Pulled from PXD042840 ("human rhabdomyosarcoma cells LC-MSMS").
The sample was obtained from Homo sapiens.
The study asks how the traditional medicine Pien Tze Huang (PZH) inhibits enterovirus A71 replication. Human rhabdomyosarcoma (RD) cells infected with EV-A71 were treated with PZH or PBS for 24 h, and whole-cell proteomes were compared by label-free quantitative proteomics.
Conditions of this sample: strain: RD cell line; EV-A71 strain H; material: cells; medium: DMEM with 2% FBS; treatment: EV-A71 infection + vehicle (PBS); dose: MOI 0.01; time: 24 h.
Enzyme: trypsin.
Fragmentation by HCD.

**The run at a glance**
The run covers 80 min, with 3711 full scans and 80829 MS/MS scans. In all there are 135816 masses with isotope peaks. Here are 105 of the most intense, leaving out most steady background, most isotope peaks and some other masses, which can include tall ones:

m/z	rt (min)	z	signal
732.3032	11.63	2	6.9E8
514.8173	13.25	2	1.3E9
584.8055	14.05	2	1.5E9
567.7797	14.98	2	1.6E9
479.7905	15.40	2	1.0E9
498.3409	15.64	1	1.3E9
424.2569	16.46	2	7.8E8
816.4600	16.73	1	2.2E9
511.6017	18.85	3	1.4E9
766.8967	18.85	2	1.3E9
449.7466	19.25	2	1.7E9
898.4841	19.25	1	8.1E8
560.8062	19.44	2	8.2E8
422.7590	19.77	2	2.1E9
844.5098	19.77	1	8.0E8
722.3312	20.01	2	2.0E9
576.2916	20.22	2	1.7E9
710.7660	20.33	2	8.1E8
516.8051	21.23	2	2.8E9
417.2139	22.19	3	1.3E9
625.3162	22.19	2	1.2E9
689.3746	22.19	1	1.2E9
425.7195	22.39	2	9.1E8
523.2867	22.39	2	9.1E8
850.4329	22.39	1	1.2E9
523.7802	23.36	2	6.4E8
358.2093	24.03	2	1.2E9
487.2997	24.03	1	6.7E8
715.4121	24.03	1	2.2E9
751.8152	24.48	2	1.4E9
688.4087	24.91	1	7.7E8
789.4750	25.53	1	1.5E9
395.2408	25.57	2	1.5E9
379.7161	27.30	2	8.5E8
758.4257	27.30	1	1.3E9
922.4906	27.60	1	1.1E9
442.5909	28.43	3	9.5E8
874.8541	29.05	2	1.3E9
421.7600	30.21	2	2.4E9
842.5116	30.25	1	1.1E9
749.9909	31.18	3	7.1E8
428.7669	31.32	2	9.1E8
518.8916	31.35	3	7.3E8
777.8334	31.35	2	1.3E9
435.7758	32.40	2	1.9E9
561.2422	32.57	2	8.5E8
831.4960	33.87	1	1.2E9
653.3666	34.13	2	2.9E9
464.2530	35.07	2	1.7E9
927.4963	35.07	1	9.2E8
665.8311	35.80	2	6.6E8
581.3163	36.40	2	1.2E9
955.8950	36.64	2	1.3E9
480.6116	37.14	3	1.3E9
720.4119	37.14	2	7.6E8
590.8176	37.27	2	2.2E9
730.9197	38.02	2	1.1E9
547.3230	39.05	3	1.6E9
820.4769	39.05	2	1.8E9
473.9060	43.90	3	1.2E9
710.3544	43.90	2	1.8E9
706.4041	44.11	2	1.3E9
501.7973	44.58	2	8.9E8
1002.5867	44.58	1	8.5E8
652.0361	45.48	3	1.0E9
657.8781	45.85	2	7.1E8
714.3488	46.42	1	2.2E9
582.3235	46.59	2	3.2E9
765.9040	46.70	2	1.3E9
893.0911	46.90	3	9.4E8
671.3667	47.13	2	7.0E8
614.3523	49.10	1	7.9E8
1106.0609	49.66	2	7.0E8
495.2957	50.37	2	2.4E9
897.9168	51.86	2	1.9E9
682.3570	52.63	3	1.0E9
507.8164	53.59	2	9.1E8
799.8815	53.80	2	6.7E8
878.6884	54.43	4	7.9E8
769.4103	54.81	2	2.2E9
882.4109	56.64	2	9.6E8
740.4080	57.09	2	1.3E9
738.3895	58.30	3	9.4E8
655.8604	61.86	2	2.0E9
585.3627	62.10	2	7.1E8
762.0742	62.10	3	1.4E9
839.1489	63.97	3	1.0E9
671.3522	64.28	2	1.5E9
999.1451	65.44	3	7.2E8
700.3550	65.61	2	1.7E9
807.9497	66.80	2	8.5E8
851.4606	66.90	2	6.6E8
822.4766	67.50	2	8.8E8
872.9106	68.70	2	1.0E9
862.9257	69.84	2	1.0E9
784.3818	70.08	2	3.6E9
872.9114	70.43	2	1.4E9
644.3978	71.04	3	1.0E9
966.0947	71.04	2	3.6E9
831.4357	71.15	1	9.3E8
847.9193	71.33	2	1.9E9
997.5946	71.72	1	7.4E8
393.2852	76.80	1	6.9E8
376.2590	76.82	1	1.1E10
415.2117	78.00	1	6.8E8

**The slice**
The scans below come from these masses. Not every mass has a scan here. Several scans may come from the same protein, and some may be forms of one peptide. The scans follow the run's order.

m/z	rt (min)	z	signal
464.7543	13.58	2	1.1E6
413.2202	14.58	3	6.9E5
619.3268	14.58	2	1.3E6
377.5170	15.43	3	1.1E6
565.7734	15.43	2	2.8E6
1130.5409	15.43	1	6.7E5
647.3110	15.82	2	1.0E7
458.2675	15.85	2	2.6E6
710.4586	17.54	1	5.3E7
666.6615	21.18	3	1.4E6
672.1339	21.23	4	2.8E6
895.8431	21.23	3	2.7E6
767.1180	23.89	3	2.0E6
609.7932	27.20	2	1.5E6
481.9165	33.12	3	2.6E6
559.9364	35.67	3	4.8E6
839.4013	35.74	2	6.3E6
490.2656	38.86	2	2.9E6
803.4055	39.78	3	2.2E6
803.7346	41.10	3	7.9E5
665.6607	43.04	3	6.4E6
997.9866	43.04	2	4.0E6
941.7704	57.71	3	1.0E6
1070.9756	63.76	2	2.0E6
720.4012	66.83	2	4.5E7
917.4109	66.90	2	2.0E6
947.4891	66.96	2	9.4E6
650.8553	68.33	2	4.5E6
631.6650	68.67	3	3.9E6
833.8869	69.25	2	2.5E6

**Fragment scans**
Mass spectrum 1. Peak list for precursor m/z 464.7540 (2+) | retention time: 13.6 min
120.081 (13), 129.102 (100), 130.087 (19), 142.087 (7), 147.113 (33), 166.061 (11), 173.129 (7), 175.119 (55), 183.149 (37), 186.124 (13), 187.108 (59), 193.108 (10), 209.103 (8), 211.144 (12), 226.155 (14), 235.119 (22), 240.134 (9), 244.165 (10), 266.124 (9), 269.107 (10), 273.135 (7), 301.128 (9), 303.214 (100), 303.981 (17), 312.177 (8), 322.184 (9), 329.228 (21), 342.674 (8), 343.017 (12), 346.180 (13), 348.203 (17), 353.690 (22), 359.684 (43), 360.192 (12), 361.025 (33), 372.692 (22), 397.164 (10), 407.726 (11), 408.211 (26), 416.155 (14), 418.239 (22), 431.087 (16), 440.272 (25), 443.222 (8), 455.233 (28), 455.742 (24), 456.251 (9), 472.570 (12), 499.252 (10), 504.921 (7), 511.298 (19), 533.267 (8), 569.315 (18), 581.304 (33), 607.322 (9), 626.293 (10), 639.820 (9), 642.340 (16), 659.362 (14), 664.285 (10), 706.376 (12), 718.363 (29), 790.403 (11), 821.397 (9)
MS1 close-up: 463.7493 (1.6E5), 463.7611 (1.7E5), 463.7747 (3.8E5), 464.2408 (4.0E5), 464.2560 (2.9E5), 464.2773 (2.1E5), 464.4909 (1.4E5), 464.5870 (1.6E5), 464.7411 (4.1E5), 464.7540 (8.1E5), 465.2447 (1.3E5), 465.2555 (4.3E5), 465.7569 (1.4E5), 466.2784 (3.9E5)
Matched peaks: 175.119 y1 +R, 303.214 y2 +K, 418.239 y3 +N[+0.9840], 581.304 y4 +Y, 718.363 y5 +H, 359.684 y5(2+), 408.211 y6(2+) +P, 211.144 b2 +LP, 348.203 b3 +H, 626.293 b5 +YN[+0.9840], 183.149 a2, 416.155 HYN[+0.9840] internal
Rank 1: LPHYN[+0.9840]KR, probability 99%

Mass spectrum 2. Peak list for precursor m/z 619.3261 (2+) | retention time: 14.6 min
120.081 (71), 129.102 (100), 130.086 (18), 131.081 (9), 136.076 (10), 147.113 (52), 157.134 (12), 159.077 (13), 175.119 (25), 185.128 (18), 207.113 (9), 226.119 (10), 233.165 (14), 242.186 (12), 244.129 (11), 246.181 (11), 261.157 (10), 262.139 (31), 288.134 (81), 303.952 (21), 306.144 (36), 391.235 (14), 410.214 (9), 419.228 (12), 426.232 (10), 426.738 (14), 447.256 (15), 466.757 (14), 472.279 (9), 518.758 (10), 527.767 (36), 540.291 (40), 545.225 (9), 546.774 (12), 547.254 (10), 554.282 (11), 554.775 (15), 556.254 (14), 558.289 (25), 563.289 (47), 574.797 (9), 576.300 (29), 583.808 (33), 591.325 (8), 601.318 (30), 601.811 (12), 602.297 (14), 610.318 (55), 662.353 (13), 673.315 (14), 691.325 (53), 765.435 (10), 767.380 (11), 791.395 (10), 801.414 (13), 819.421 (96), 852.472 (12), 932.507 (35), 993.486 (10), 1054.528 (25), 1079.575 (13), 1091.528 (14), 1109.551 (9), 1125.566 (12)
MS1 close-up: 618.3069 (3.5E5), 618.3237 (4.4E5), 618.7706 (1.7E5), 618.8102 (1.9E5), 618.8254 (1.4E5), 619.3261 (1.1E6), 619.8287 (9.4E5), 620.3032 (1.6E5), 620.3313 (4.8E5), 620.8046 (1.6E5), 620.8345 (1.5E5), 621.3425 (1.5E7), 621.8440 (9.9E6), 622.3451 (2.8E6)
Matched peaks: 147.113 y1 +K, 262.139 y2 +D, 447.256 y4 +GK, 576.300 y5 +E, 691.325 y6 +D, 819.421 y7 +K, 410.214 y7(2+), 932.507 y8 +I, 466.757 y8(2+), 1079.575 y9 +F, 540.291 y9(2+), 583.808 y10(2+) +S, 159.077 b2 +AS, 306.144 b3 +F, 419.228 b4 +I, 662.353 b6 +KD, 791.395 b7 +E, 1091.528 b10 +GKD, 129.102 y1-H2O, 130.086 y1-NH3, 244.129 y2-H2O, 558.289 y5-H2O, 673.315 y6-H2O, 801.414 y7-H2O, 574.797 y10-H2O(2+), 288.134 b3-H2O, 131.081 a2, 391.235 a4, 610.318 parent-H2O(2+), 242.186 IK internal, 120.081 immonium F
Rank 1: ASFIKDEGKDK, probability 99%

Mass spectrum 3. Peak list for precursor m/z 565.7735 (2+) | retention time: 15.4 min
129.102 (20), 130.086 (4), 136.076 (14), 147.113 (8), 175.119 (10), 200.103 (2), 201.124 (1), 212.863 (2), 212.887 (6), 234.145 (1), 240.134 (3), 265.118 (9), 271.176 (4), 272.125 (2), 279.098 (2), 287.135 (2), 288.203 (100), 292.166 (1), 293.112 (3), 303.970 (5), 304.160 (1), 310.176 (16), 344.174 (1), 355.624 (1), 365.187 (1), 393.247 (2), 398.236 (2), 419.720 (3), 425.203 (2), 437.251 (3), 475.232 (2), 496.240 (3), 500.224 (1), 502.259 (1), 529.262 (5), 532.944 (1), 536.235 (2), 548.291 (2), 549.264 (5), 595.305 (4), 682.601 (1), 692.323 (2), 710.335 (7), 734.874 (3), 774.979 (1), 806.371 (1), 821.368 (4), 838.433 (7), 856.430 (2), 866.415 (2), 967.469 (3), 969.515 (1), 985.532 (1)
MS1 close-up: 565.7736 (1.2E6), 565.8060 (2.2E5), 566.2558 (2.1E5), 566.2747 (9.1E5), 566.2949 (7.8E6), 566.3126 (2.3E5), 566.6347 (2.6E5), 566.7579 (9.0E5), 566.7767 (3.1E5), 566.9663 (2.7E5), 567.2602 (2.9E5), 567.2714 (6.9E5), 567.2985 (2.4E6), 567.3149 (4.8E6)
Matched peaks: 147.113 y1 +K, 310.176 y2 +Y, 425.203 y3 +D, 496.240 y4 +A, 595.305 y5 +V, 710.335 y6 +D, 838.433 y7 +K, 419.720 y7(2+), 967.469 y8 +E, 293.112 b2 +YE, 536.235 b4 +KD, 821.368 b7 +VAD, 129.102 y1-H2O, 130.086 y1-NH3, 292.166 y2-H2O, 692.323 y6-H2O, 475.232 y8-H2O(2+), 265.118 a2, 136.076 immonium Y
Rank 1: YEKDVADYK, probability 99%

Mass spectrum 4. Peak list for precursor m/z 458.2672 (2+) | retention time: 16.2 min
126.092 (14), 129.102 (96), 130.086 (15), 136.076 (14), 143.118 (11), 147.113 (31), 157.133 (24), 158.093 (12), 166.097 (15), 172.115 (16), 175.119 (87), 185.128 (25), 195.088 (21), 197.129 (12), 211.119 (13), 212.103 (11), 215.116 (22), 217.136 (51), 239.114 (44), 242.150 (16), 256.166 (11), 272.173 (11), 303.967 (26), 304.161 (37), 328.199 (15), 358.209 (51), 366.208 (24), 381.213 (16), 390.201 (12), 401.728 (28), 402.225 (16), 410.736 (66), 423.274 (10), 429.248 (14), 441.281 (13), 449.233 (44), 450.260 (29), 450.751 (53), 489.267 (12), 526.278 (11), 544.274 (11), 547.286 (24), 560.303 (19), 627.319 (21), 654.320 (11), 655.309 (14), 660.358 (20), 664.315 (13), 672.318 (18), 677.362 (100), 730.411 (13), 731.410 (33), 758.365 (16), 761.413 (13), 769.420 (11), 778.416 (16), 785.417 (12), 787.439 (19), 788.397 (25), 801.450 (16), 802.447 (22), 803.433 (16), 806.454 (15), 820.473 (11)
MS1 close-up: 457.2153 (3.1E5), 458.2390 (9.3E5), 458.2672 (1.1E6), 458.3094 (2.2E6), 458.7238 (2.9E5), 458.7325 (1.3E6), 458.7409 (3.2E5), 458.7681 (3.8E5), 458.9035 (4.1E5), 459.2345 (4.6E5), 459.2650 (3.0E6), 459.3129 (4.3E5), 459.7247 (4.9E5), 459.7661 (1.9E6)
Matched peaks: 175.119 y1 +R, 304.161 y2 +E, 547.286 y4 +KD, 660.358 y5 +L, 731.410 y6 +A, 366.208 y6(2+), 802.447 y7 +A, 401.728 y7(2+), 185.128 b2 +LA, 256.166 b3 +A, 158.093 y1-NH3, 785.417 y7-NH3, 157.133 a2
Rank 1: LAALKDER, probability 99%

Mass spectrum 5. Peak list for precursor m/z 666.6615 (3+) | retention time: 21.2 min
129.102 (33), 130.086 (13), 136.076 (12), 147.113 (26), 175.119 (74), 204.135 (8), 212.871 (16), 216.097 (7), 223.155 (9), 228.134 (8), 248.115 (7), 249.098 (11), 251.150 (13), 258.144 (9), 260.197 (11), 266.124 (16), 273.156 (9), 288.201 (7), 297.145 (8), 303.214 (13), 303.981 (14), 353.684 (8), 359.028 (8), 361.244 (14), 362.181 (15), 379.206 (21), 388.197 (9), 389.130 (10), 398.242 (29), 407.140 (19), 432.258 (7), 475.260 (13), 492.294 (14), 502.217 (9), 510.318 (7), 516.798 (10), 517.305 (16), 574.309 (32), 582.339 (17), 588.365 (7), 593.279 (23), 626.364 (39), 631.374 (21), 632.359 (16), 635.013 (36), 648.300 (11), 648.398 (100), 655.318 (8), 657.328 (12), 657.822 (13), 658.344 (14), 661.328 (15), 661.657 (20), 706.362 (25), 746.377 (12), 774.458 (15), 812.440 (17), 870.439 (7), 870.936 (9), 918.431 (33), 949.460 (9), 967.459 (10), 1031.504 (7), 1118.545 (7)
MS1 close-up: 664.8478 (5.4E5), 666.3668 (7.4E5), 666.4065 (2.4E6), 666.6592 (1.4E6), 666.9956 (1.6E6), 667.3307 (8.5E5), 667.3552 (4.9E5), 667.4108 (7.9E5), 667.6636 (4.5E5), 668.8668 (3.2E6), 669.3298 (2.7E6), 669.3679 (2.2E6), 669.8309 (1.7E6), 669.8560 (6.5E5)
Matched peaks: 175.119 y1 +R, 303.214 y2 +K, 432.258 y3 +E, 746.377 y6 +AQD, 918.431 y8 +GD, 1031.504 y9 +L, 1118.545 y10 +S, 251.150 b2 +HI, 593.279 b5 +NNN, 297.145 b5(2+), 706.362 b6 +L, 353.684 b6(2+), 967.459 b9 +SSS, 657.328 y5-H2O, 388.197 b7-H2O(2+), 223.155 a2, 258.144 SLG internal
Rank 1: HINNNLSSSLGDAQDEKR, probability 99%

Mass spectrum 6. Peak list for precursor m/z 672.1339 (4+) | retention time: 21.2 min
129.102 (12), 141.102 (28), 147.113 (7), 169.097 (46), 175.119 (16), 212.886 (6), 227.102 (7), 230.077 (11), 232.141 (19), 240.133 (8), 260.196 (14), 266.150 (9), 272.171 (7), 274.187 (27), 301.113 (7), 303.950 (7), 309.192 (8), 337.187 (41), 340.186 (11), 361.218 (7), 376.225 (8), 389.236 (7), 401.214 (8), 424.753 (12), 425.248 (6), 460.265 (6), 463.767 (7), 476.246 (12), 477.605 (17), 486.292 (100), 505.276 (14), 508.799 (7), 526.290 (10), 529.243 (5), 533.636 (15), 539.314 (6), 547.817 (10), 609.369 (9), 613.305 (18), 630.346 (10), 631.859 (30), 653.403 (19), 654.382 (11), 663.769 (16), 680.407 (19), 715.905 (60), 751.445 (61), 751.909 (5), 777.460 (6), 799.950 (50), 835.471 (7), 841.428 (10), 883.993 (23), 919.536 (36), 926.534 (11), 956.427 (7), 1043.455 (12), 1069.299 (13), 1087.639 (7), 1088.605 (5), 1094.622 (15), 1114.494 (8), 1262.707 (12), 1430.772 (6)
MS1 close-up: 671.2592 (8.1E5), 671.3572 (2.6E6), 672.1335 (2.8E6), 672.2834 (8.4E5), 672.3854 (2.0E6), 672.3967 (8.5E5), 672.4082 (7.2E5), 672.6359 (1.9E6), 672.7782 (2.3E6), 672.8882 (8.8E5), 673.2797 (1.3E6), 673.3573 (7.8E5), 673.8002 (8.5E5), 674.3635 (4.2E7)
Matched peaks: 147.113 y1 +K, 630.346 y5, 926.534 y8 +PAK, 463.767 y8(2+), 1094.622 y10 +PA, 547.817 y10(2+), 1262.707 y12 +PA, 631.859 y12(2+), 715.905 y14(2+) +PA, 477.605 y14(3+), 799.950 y16(2+) +PA, 533.636 y16(3+), 835.471 y17(2+) +A, 883.993 y18(2+) +P, 609.369 b7, 680.407 b8 +A, 751.445 b9 +A, 376.225 b9(2+), 424.753 b10(2+) +P, 919.536 b11 +A, 460.265 b11(2+), 508.799 b12(2+) +P, 1087.639 b13 +A, 129.102 y1-H2O, 141.102 AP-CO internal, 169.097 AP internal, 240.133 AAP internal, 266.150 PAP internal, 337.187 APAP internal, 505.276 PAPAPA internal
Rank 1: KPVAAAAAAPAPAPAPAPAPAPAKPKEEK, probability 90%

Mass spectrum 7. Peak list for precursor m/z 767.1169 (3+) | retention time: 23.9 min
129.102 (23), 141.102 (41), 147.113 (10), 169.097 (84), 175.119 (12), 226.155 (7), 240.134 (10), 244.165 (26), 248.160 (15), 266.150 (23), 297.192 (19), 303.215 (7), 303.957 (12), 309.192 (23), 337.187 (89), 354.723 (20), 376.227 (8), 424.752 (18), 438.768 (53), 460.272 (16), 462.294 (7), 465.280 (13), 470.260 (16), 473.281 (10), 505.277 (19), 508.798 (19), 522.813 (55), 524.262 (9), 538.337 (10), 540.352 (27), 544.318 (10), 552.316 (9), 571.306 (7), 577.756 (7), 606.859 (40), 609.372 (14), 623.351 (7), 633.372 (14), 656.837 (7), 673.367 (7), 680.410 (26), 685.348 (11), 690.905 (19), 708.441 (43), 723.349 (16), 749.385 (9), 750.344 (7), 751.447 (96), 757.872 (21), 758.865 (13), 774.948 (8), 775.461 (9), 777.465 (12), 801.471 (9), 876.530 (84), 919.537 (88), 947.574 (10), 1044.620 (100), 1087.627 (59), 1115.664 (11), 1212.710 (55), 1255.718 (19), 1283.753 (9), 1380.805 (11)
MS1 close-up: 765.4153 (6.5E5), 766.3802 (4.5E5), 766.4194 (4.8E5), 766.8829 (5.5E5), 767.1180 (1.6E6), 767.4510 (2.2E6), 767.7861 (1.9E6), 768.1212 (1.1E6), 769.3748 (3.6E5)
Against scan 6, this peptide measures about 386.18 Da lighter. The peaks in common include scan 6's b9, b9(2+), b10(2+), b11, b11(2+), b12(2+), b13 and y1. Shifted by that mass, divided by the ion's charge: that scan's y5 to 244.165 (y2 here), y8 to 540.352 (y5 here), y10 to 708.441 (y7 here), y10(2+) to 354.723 (y7(2+) here), y12 to 876.530 (y9 here).
Matched peaks: 147.113 y1 +K, 244.165 y2 +P, 540.352 y5 +PAK, 708.441 y7 +PA, 354.723 y7(2+), 876.530 y9 +PA, 438.768 y9(2+), 947.574 y10 +A, 1044.620 y11 +P, 522.813 y11(2+), 1115.664 y12 +A, 1212.710 y13 +P, 606.859 y13(2+), 1283.753 y14 +A, 1380.805 y15 +P, 690.905 y15(2+), 774.948 y17(2+) +PA, 226.155 b2 +KP, 538.337 b6, 609.372 b7 +A, 680.410 b8 +A, 751.447 b9 +A, 376.227 b9(2+), 424.752 b10(2+) +P, 919.537 b11 +A, 460.272 b11(2+), 508.798 b12(2+) +P, 1087.627 b13 +A, 544.318 b13(2+), 1255.718 b15 +PA, 129.102 y1-H2O, 141.102 AP-CO internal, 169.097 AP internal, 240.134 AAP internal, 266.150 PAP internal, 297.192 PAK internal, 337.187 APAP internal, 465.280 PAPAK internal, 505.277 PAPAPA internal
Rank 1: KPVAAAAAAPAPAPAPAPAPAPAKPK, probability 99%

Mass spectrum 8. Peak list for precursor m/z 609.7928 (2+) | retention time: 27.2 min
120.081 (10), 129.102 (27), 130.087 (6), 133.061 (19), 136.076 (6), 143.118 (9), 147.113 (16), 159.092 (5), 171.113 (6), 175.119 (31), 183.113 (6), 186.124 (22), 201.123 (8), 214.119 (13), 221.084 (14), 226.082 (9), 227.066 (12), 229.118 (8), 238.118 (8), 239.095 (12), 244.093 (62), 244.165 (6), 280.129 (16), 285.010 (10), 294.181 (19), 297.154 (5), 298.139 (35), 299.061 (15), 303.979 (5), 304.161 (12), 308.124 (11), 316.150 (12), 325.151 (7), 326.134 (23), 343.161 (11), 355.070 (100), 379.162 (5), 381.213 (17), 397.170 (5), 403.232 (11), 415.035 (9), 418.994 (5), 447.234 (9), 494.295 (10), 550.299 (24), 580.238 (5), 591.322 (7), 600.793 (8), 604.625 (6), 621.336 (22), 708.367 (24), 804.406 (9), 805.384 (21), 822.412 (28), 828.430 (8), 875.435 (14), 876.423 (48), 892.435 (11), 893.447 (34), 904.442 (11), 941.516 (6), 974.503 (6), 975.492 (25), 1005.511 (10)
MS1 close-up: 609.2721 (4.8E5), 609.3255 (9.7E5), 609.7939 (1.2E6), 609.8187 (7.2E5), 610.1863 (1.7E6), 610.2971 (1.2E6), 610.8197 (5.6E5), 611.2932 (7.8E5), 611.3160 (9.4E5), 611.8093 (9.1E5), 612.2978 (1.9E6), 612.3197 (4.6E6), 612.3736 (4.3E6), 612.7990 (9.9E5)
Matched peaks: none made
Rank 1: no peptide assigned

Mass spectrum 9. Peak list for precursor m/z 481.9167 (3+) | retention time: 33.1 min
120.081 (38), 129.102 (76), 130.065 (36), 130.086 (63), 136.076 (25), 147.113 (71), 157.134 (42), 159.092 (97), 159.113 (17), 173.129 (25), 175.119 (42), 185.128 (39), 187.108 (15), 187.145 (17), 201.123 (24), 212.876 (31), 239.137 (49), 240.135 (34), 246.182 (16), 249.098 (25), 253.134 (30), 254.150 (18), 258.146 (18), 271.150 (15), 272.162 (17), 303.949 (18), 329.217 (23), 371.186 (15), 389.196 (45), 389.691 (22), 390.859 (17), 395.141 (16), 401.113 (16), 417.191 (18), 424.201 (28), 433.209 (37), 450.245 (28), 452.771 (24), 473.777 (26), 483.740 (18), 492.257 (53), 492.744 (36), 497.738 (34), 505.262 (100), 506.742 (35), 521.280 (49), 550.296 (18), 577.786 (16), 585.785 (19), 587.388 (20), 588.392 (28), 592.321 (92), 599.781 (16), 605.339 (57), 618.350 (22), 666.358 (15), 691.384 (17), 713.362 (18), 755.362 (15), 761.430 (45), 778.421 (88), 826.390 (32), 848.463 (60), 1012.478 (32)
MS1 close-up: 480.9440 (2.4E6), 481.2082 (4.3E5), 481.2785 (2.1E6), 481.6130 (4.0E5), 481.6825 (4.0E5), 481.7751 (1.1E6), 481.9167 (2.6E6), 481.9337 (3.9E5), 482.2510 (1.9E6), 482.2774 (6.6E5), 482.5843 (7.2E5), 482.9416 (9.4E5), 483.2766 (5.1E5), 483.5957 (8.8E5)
Matched peaks: 147.113 y1 +K, 246.182 y2 +V, 666.358 y5 +SFW, 826.390 y6 +C[+57.0215], 271.150 b2 +NR, 505.262 b4 +PH, 253.134 b4(2+), 618.350 b5 +I, 389.691 b6(2+) +C[+57.0215], 433.209 b7(2+) +S, 1012.478 b8 +F, 506.742 b8(2+), 599.781 b9(2+) +W, 129.102 y1-H2O, 130.086 y1-NH3, 424.201 b7-H2O(2+), 497.738 b8-H2O(2+), 395.141 C[+57.0215]SF internal, 120.081 immonium F, 159.092 immonium W
Rank 1: NRPHIC[+57.0215]SFWVK, probability 99%

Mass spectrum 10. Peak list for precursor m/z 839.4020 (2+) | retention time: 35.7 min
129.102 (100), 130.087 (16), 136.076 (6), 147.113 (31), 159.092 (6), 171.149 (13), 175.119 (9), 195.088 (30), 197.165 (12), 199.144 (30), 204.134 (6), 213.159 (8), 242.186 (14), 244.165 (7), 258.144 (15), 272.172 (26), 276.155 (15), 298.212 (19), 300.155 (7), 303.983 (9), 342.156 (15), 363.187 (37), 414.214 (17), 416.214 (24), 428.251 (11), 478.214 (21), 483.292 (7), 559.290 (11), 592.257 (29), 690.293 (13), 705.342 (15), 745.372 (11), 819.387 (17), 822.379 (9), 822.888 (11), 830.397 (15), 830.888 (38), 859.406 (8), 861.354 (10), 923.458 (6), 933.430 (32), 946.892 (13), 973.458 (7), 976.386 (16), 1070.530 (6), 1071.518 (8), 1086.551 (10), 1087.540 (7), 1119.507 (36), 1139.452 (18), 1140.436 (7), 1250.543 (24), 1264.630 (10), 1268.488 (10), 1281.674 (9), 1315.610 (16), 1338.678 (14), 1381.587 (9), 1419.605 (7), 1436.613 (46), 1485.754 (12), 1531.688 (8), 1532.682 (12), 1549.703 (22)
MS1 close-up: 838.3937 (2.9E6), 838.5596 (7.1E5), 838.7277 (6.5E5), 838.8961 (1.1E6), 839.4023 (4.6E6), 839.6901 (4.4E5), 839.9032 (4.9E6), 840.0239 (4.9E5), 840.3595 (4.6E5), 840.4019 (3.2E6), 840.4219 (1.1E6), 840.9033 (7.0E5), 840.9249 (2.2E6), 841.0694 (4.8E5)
Matched peaks: 147.113 y1 +K, 276.155 y2 +E, 363.187 y3 +S, 478.214 y4 +D, 592.257 y5 +N, 705.342 y6 +L, 819.387 y7 +N, 933.430 y8 +N, 1119.507 y9 +W, 1250.543 y10 +M, 690.293 y11(2+) +E, 1436.613 y12 +G, 1549.703 y13 +L, 242.186 b2 +KL, 428.251 b4 +GE, 559.290 b5 +M, 745.372 b6 +W, 859.406 b7 +N, 973.458 b8 +N, 1086.551 b9 +L, 1315.610 b11 +ND, 1531.688 b13 +SE, 129.102 y1-H2O, 130.087 y1-NH3, 258.144 y2-H2O, 1532.682 y13-NH3, 830.397 parent-H2O(2+), 830.888 parent-NH3(2+), 300.155 LGE internal, 159.092 immonium W
Rank 1: KLGEMWNNLNDSEK, probability 99%

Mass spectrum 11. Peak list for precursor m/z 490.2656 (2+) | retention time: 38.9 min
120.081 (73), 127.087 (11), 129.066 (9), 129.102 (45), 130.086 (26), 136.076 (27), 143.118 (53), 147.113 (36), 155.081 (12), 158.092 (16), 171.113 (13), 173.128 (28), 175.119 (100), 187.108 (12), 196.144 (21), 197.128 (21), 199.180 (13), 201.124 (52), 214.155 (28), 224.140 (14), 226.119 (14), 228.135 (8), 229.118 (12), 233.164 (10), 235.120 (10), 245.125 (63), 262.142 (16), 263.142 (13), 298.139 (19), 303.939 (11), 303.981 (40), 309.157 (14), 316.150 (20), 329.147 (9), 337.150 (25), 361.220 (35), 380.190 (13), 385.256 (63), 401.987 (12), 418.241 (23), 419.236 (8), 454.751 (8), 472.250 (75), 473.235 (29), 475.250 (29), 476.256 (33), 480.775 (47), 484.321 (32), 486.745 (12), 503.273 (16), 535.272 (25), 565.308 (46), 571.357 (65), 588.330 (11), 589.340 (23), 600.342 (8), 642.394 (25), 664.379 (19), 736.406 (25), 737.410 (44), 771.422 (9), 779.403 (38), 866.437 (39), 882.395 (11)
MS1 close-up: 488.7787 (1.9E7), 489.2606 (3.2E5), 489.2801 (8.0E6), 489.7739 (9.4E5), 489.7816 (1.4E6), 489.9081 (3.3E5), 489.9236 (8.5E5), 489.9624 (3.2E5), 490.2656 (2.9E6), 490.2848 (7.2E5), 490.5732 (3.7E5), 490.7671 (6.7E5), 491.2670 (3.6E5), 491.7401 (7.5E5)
Matched peaks: 175.119 y1 +R, 361.220 y3 +SV, 418.241 y4 +G, 565.308 y5 +F, 664.379 y6 +V, 779.403 y7 +D, 866.437 y8 +S, 201.124 b2 +LS, 316.150 b3 +D, 158.092 y1-NH3, 298.139 b3-H2O, 173.128 a2, 120.081 immonium F
Rank 1: LSDVFGSVR, probability 99%

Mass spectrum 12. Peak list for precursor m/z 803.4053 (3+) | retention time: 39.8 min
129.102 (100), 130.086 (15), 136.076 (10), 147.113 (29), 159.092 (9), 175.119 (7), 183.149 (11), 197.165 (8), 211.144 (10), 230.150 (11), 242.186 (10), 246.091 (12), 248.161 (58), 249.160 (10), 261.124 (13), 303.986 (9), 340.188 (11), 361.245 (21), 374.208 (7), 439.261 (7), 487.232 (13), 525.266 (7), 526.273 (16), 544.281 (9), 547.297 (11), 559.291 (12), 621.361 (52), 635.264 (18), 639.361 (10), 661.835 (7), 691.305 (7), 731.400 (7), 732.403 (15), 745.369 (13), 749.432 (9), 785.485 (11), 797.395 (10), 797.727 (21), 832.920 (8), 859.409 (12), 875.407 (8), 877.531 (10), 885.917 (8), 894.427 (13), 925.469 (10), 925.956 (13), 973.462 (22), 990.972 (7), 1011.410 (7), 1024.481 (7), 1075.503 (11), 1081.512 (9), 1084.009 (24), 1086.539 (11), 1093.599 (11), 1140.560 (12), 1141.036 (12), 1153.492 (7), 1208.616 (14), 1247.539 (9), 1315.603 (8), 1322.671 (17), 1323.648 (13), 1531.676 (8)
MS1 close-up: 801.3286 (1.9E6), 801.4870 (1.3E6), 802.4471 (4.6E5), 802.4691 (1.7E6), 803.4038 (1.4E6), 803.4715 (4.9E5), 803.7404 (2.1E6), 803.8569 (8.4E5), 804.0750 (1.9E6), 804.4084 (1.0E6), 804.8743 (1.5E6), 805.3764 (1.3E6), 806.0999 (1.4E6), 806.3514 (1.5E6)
Against scan 10, the neutral mass is about 730.40 Da heavier. Recurring here: scan 10's b5, b6, b7, b8, b9, b11, b13 and y1. Moved by the same mass: that scan's y3 to 1093.599 (y9 here), y4 to 1208.616 (y10 here), y5 to 1322.671 (y11 here).
Matched peaks: 147.113 y1 +K, 248.161 y2 +T, 361.245 y3 +I, 621.361 y5 +PY, 439.261 y7(2+) +KQ, 1093.599 y9 +SE, 547.297 y9(2+), 1208.616 y10 +D, 1322.671 y11 +N, 661.835 y11(2+), 925.469 y15(2+), 990.972 y16(2+) +M, 1084.009 y18(2+) +GE, 1140.560 y19(2+) +L, 242.186 b2 +KL, 559.291 b5 +GEM, 745.369 b6 +W, 859.409 b7 +N, 973.462 b8 +N, 487.232 b8(2+), 1086.539 b9 +L, 1315.603 b11 +ND, 1531.676 b13 +SE, 894.427 b15(2+) +KQ, 1024.481 b17(2+) +PY, 129.102 y1-H2O, 130.086 y1-NH3, 230.150 y2-H2O, 731.400 y6-H2O, 732.403 y6-NH3, 1075.503 y18-NH3(2+), 885.917 b15-NH3(2+), 797.395 parent-H2O(3+), 797.727 parent-NH3(3+), 261.124 PY internal, 374.208 PYI internal, 136.076 immonium Y, 159.092 immonium W
Rank 1: KLGEMWNNLNDSEKQPYITK, probability 99%

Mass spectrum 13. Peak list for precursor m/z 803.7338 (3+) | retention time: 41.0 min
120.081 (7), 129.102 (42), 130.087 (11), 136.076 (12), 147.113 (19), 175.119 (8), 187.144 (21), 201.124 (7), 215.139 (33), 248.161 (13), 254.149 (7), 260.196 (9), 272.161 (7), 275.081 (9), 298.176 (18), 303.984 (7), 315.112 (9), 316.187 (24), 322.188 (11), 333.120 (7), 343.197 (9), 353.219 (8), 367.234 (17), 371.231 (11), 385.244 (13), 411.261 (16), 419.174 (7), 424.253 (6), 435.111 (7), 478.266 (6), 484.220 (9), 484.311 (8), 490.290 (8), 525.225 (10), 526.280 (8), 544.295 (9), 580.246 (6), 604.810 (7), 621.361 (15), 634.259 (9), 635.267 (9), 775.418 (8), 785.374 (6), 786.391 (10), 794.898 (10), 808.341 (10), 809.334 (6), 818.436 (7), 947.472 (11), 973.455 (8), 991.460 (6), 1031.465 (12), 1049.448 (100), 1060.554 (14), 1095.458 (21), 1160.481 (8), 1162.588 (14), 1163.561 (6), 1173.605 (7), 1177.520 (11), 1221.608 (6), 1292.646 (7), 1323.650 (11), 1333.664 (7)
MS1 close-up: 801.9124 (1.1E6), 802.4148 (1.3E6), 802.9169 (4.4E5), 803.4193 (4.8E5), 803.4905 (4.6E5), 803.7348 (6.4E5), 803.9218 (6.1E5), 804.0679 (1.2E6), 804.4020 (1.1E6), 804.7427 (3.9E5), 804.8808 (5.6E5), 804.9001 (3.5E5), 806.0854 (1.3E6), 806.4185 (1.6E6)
Against scan 12, the neutral mass is about 0.99 Da heavier. The peaks in common include scan 12's b8, y1, y2 and y5. Moved by the same mass, divided by the ion's charge: that scan's y11 to 1323.650, y16(2+) to 991.460.
Matched peaks: 147.113 y1 +K, 248.161 y2 +T, 621.361 y5 +PYI, 604.810 y10(2+), 1323.650 y11 +N[+0.9840], 991.460 y16(2+), 973.455 b8, 129.102 y1-H2O, 130.087 y1-NH3, 136.076 immonium Y
Rank 1: KLGEMWNNLN[+0.9840]DSEKQPYITK, probability 85%

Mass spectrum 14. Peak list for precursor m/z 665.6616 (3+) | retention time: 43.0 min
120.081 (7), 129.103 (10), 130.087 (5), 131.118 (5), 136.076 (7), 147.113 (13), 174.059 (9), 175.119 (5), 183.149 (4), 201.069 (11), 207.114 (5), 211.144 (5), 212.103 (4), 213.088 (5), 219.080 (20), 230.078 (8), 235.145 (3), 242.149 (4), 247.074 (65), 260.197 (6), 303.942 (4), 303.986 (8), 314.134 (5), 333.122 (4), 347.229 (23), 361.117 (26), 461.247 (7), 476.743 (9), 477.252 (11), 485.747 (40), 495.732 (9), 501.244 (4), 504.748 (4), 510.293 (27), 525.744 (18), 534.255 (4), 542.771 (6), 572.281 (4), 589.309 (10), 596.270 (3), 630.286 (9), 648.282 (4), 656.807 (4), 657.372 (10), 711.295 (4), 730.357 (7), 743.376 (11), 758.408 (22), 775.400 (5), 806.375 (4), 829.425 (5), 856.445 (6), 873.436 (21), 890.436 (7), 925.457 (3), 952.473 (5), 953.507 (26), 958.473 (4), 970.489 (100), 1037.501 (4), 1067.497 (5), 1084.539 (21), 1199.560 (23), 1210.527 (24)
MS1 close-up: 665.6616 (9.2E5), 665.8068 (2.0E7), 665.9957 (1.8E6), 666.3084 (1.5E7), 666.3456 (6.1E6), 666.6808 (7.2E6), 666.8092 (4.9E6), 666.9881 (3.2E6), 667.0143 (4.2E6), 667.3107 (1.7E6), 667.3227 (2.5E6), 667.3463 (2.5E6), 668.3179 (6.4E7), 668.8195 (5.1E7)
Matched peaks: 175.119 y1 +R, 461.247 y4 +SAQ, 589.309 y5 +Q, 775.400 y7 +SV, 890.436 y8 +D, 1037.501 y9 +F, 730.357 b7, 829.425 b8 +V, 958.473 b9 +E, 572.281 y5-NH3, 120.081 immonium F
Rank 1: KN[+0.9840]GVQAMVEFDSVQSAQR, probability 85%

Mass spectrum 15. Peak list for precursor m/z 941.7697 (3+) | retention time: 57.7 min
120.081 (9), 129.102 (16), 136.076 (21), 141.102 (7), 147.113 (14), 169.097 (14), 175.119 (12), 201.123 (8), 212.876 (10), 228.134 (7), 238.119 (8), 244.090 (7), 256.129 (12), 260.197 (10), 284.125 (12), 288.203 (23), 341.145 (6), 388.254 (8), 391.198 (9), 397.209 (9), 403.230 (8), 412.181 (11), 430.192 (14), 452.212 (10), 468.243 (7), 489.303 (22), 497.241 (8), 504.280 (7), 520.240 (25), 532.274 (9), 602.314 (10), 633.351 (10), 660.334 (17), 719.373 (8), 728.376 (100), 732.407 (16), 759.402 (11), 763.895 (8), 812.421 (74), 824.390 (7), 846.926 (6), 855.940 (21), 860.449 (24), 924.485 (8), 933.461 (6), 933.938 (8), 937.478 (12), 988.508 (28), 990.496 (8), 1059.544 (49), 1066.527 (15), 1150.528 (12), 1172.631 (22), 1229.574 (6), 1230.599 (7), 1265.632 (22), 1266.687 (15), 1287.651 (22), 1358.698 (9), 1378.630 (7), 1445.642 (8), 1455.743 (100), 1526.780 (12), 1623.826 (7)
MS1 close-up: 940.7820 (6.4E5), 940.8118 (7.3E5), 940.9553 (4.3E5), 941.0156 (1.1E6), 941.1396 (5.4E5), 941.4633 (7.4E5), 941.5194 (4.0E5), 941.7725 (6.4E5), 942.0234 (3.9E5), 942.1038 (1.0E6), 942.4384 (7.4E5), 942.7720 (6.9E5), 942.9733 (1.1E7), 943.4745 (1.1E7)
Matched peaks: 147.113 y1 +K, 260.197 y2 +L, 388.254 y3 +Q, 489.303 y4 +T, 732.407 y6 +GW, 990.496 y8 +EE, 1150.528 y9 +C[+57.0215], 1378.630 y11 +LD, 824.390 b7, 937.478 b8 +I, 1066.527 b9 +E, 1229.574 b10 +Y, 1445.642 b12 +SE, 129.102 y1-H2O, 120.081 immonium F, 136.076 immonium Y
Rank 1: KFSNPYSIEYSELDC[+57.0215]EEGWTQLK, probability 99%

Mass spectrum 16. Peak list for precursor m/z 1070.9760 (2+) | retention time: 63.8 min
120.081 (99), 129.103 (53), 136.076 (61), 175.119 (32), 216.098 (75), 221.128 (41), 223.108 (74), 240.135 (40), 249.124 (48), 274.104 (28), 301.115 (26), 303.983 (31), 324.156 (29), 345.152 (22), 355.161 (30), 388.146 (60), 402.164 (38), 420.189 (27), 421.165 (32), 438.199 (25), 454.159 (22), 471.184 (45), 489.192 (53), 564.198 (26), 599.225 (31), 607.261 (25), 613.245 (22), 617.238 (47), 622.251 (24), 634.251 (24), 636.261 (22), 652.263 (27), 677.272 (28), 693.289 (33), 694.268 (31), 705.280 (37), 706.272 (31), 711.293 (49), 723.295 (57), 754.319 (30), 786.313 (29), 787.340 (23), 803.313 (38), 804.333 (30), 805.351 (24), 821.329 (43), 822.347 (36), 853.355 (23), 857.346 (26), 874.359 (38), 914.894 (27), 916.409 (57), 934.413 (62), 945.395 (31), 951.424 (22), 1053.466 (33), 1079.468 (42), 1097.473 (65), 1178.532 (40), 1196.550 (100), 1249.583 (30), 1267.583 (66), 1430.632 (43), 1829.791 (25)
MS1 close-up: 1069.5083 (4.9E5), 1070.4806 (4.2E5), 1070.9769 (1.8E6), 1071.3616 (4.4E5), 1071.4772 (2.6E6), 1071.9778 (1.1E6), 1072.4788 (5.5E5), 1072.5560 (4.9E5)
Matched peaks: 223.108 y2 +FG, 324.156 y3 +T, 438.199 y4 +N, 711.293 y7 +SGE, 874.359 y8 +Y, 945.395 y9 +A, 617.238 b5, 821.329 b7 +GF, 934.413 b8 +L, 1097.473 b9 +Y, 1196.550 b10 +V, 1267.583 b11 +A, 1430.632 b12 +Y, 420.189 y4-H2O, 421.165 y4-NH3, 693.289 y7-H2O, 694.268 y7-NH3, 857.346 y8-NH3, 240.135 b2-H2O, 355.161 b3-H2O, 599.225 b5-H2O, 803.313 b7-H2O, 916.409 b8-H2O, 1079.468 b9-H2O, 1178.532 b10-H2O, 1249.583 b11-H2O, 951.424 b17-NH3(2+), 216.098 NT internal, 221.128 TF-CO internal, 249.124 TF internal, 274.104 SGE internal, 301.115 GEN internal, 388.146 SGEN internal, 402.164 GENT internal, 120.081 immonium F, 136.076 immonium Y
Rank 1: EKDEDGFLYVAYSGENTFG, probability 99%

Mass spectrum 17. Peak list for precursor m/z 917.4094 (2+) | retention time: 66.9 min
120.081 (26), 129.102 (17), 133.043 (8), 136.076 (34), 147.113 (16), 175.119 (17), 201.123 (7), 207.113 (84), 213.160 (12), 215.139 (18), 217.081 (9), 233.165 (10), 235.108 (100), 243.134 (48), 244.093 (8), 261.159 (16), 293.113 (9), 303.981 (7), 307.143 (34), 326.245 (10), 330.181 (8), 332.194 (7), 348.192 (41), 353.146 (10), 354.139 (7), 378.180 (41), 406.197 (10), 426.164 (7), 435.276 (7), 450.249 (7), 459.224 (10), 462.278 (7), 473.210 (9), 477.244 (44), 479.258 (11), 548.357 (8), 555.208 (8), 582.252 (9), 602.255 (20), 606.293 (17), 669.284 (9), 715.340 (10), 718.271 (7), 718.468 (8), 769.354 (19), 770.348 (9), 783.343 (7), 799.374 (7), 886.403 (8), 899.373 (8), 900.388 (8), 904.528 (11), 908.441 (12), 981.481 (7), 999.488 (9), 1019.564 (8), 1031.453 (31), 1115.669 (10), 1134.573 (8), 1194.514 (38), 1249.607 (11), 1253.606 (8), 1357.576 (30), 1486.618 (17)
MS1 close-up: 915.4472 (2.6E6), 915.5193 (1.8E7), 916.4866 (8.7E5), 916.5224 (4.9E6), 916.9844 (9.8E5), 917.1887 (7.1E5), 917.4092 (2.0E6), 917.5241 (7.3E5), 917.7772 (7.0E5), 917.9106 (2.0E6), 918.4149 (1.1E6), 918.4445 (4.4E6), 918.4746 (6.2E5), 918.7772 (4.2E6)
Matched peaks: 147.113 y1 +K, 307.143 y2 +C[+57.0215], 378.180 y3 +A, 606.293 y5 +EV, 769.354 y6 +Y, 1031.453 y8 +DF, 1194.514 y9 +Y, 1486.618 y11 +EY, 235.108 b2 +SF, 348.192 b3 +L, 129.102 y1-H2O, 330.181 b3-H2O, 459.224 b4-H2O, 207.113 a2, 215.139 LE-CO internal, 233.165 FL-CO internal, 243.134 LE internal, 261.159 FL internal, 293.113 EY internal, 406.197 LEY internal, 426.164 YDF internal, 555.208 DFYE internal, 120.081 immonium F, 133.043 immonium C(cam), 136.076 immonium Y
Rank 1: SFLEYYDFYEVAC[+57.0215]K, probability 99%

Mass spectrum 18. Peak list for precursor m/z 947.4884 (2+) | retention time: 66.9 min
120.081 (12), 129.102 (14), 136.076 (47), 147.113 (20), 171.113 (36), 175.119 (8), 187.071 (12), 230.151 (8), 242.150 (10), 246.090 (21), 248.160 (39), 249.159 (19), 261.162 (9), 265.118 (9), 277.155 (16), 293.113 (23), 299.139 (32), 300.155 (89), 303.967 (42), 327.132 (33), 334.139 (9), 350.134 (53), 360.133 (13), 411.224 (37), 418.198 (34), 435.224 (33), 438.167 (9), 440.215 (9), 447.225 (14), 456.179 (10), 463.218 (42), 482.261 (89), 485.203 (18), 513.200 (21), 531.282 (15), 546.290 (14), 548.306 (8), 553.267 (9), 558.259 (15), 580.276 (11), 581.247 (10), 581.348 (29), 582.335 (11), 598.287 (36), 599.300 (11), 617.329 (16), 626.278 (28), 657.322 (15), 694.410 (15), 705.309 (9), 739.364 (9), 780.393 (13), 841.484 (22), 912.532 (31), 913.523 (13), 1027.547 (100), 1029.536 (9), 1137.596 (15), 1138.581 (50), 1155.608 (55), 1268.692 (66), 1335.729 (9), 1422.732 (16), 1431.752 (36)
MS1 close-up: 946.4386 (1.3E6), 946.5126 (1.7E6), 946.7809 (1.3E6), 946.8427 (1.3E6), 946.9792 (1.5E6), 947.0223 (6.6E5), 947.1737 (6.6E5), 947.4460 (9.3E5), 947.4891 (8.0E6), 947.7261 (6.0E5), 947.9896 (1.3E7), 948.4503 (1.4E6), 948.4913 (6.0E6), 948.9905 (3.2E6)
Matched peaks: 147.113 y1 +K, 248.160 y2 +T, 411.224 y3 +Y, 482.261 y4 +A, 694.410 y6 +LV, 841.484 y7 +F, 1027.547 y9 +N[+0.9840]A, 1155.608 y10 +Q, 1268.692 y11 +L, 1431.752 y12 +Y, 171.113 b2 +LG, 300.155 b3 +E, 463.218 b4 +Y, 626.278 b5 +Y, 739.364 b6 +L, 129.102 y1-H2O, 230.151 y2-H2O, 1137.596 y10-H2O, 1138.581 y10-NH3, 435.224 a4, 598.287 a5, 187.071 GE internal, 242.150 LQ internal, 249.159 YL-CO internal, 261.162 FL internal, 265.118 YT internal, 277.155 YL internal, 293.113 EY internal, 299.139 YY-CO internal, 327.132 YY internal, 334.139 N[+0.9840]AF internal, 350.134 GEY internal, 438.167 EYY-H2O internal, 440.215 YYL internal, 447.225 N[+0.9840]AFL internal, 456.179 EYY internal, 513.200 GEYY internal, 120.081 immonium F, 136.076 immonium Y
Rank 1: LGEYYLQN[+0.9840]AFLVAYTK, probability 99%

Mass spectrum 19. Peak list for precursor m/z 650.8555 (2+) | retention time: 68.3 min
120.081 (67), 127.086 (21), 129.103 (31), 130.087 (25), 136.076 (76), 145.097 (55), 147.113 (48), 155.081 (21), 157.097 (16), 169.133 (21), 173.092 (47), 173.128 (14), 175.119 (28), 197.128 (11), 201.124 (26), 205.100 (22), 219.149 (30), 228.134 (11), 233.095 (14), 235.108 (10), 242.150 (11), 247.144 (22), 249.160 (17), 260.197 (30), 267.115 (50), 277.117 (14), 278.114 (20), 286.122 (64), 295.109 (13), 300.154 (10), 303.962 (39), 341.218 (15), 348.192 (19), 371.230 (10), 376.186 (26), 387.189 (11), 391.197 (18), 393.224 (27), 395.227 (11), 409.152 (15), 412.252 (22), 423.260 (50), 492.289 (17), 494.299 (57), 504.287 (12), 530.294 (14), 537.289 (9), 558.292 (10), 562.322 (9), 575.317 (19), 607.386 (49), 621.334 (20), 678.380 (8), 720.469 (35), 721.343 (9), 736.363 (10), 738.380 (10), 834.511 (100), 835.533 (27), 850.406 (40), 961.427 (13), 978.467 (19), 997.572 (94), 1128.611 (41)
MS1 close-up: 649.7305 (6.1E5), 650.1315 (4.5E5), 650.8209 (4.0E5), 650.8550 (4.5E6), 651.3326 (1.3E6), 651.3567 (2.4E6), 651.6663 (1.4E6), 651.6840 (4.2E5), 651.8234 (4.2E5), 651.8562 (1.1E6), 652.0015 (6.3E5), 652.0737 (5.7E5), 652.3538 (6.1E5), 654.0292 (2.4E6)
Matched peaks: 147.113 y1 +K, 260.197 y2 +I, 423.260 y3 +Y, 494.299 y4 +A, 607.386 y5 +L, 720.469 y6 +L, 834.511 y7 +N, 997.572 y8 +Y, 1128.611 y9 +M, 173.092 b2 +AT, 129.103 y1-H2O, 130.087 y1-NH3, 155.081 b2-H2O, 286.122 b3-H2O, 145.097 a2, 205.100 TM-CO internal, 228.134 NL internal, 233.095 TM internal, 235.108 AY internal, 267.115 MY-CO internal, 278.114 YN internal, 295.109 MY internal, 341.218 NLL internal, 348.192 LAY internal, 391.197 YNL internal, 409.152 MYN internal, 412.252 NLLA internal, 136.076 immonium Y
Rank 1: ATMYNLLAYIK, probability 99%

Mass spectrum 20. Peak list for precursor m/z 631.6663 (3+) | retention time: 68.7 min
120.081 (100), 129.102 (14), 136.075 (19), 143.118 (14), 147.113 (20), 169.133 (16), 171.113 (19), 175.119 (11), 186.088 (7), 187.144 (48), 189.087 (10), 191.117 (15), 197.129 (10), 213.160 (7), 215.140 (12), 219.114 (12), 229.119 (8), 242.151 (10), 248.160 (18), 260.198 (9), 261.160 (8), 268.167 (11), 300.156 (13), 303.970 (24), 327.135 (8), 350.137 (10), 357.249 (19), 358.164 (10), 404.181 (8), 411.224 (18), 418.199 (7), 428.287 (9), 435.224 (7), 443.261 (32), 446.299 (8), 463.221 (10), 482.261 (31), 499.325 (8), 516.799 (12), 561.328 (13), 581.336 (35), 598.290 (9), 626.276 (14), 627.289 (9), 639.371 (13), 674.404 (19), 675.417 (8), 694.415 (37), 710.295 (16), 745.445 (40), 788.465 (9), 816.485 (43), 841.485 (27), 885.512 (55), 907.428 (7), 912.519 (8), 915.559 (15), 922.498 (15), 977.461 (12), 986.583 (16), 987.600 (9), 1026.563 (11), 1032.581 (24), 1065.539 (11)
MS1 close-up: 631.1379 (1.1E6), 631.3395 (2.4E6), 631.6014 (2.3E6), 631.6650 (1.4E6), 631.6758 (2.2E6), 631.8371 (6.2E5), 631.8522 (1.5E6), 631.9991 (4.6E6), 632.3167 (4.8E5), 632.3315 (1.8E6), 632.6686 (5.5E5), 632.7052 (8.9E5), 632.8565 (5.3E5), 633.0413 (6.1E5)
Against scan 18, this peptide measures about 0.99 Da lighter. Recurring here: scan 18's b3, b4, y1, y2, y3, y4, y6 and y7. Shifted by that mass: scan 18's y9 to 1026.563.
Matched peaks: 147.113 y1 +K, 248.160 y2 +T, 411.224 y3 +Y, 482.261 y4 +A, 581.336 y5 +V, 694.415 y6 +L, 841.485 y7 +F, 912.519 y8 +A, 1026.563 y9 +N, 171.113 b2 +LG, 300.156 b3 +E, 463.221 b4 +Y, 129.102 y1-H2O, 143.118 a2, 435.224 a4, 350.137 GEY internal, 120.081 immonium F, 136.075 immonium Y
Rank 1: LGEYYLQNAFLVAYTK, probability 99%

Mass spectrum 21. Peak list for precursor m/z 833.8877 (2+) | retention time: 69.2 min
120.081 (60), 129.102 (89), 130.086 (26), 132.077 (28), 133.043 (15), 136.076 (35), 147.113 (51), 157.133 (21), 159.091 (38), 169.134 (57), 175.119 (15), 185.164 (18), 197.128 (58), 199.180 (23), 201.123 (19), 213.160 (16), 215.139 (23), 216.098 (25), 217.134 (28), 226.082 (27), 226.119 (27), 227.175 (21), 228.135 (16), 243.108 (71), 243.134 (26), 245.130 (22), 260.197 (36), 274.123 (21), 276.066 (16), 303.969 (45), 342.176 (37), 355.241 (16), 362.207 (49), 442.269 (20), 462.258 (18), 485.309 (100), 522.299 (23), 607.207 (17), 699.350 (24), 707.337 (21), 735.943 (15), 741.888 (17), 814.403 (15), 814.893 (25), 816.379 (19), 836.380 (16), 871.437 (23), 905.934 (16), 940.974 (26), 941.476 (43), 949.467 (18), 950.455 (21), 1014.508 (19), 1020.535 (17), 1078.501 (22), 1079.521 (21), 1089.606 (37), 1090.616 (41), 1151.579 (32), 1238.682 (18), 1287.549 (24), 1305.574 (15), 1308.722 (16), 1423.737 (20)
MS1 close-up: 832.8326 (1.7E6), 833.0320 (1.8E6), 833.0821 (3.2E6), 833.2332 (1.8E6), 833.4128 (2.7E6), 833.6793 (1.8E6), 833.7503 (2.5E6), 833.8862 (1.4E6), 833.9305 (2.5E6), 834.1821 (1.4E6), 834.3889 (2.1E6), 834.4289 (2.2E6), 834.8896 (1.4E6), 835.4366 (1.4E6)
Matched peaks: 362.207 y3 +PVF, 227.175 b2 +LL, 355.241 b3 +Q, 442.269 b4 +S, 699.350 b6 +PC[+57.0215], 1305.574 b11, 522.299 b5-NH3, 1287.549 b11-H2O, 199.180 a2, 120.081 immonium F, 133.043 immonium C(cam)
Rank 1: LLQSPC[+57.0215]PFC[+57.0215]DSPVF, probability 90%

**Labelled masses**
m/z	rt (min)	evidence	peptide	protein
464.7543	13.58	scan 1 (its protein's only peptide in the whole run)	LPHYN[+0.9840]KR	H2BC12L (rests on one peptide)
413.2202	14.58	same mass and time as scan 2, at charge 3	ASFIKDEGKDK	MPHOSPH10
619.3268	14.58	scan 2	ASFIKDEGKDK	MPHOSPH10
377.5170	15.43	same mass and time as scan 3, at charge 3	YEKDVADYK	HMGB3
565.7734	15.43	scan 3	YEKDVADYK	HMGB3
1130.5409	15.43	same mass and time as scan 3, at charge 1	YEKDVADYK	HMGB3
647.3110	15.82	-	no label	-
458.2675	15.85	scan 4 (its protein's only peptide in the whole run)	LAALKDER	ZFYVE19 (rests on one peptide)
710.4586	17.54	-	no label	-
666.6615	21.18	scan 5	HINNNLSSSLGDAQDEKR	FAM171B
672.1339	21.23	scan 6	KPVAAAAAAPAPAPAPAPAPAPAKPKEEK	MYL1
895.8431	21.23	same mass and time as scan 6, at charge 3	KPVAAAAAAPAPAPAPAPAPAPAKPKEEK	MYL1
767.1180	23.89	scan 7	KPVAAAAAAPAPAPAPAPAPAPAKPK	MYL1
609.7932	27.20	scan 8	no label	-
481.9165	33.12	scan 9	NRPHIC[+57.0215]SFWVK	RBM22
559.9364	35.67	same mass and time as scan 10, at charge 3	KLGEMWNNLNDSEK	HMGB3
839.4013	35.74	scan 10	KLGEMWNNLNDSEK	HMGB3
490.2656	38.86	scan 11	LSDVFGSVR	GTF3C4
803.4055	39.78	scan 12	KLGEMWNNLNDSEKQPYITK	HMGB3
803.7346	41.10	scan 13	KLGEMWNNLN[+0.9840]DSEKQPYITK	HMGB3
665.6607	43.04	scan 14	KN[+0.9840]GVQAMVEFDSVQSAQR	HNRNPL
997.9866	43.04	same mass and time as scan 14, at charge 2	KN[+0.9840]GVQAMVEFDSVQSAQR	HNRNPL
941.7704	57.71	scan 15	KFSNPYSIEYSELDC[+57.0215]EEGWTQLK	IFIT3
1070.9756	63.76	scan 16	EKDEDGFLYVAYSGENTFG	GABARAPL2
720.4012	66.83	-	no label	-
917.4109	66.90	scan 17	SFLEYYDFYEVAC[+57.0215]K	UBE2Z
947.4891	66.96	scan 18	LGEYYLQN[+0.9840]AFLVAYTK	AFP
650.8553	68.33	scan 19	ATMYNLLAYIK	IFIT3
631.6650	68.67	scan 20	LGEYYLQNAFLVAYTK	AFP
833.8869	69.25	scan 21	LLQSPC[+57.0215]PFC[+57.0215]DSPVF	GTF3C4

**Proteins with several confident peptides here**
- Scans 3, 10, 12 and 13: 3 peptides of High mobility group protein B3 (HMGB3, O15347). These scans cover residues 126-145 and 153-161 of its 200 residues.
- Scans 6 and 7: 2 peptides of Myosin light chain 1/3, skeletal muscle isoform (MYL1, P05976). These scans cover residues 9-37 of its 194 residues.
- Scans 11 and 21: 2 peptides of General transcription factor 3C polypeptide 4 (GTF3C4, Q9UKN8). These scans cover residues 468-476 and 809-822 of its 822 residues.
- Scans 15 and 19: 2 peptides of Interferon-induced protein with tetratricopeptide repeats 3 (IFIT3, O14879). These scans cover residues 51-61 and 126-148 of its 490 residues.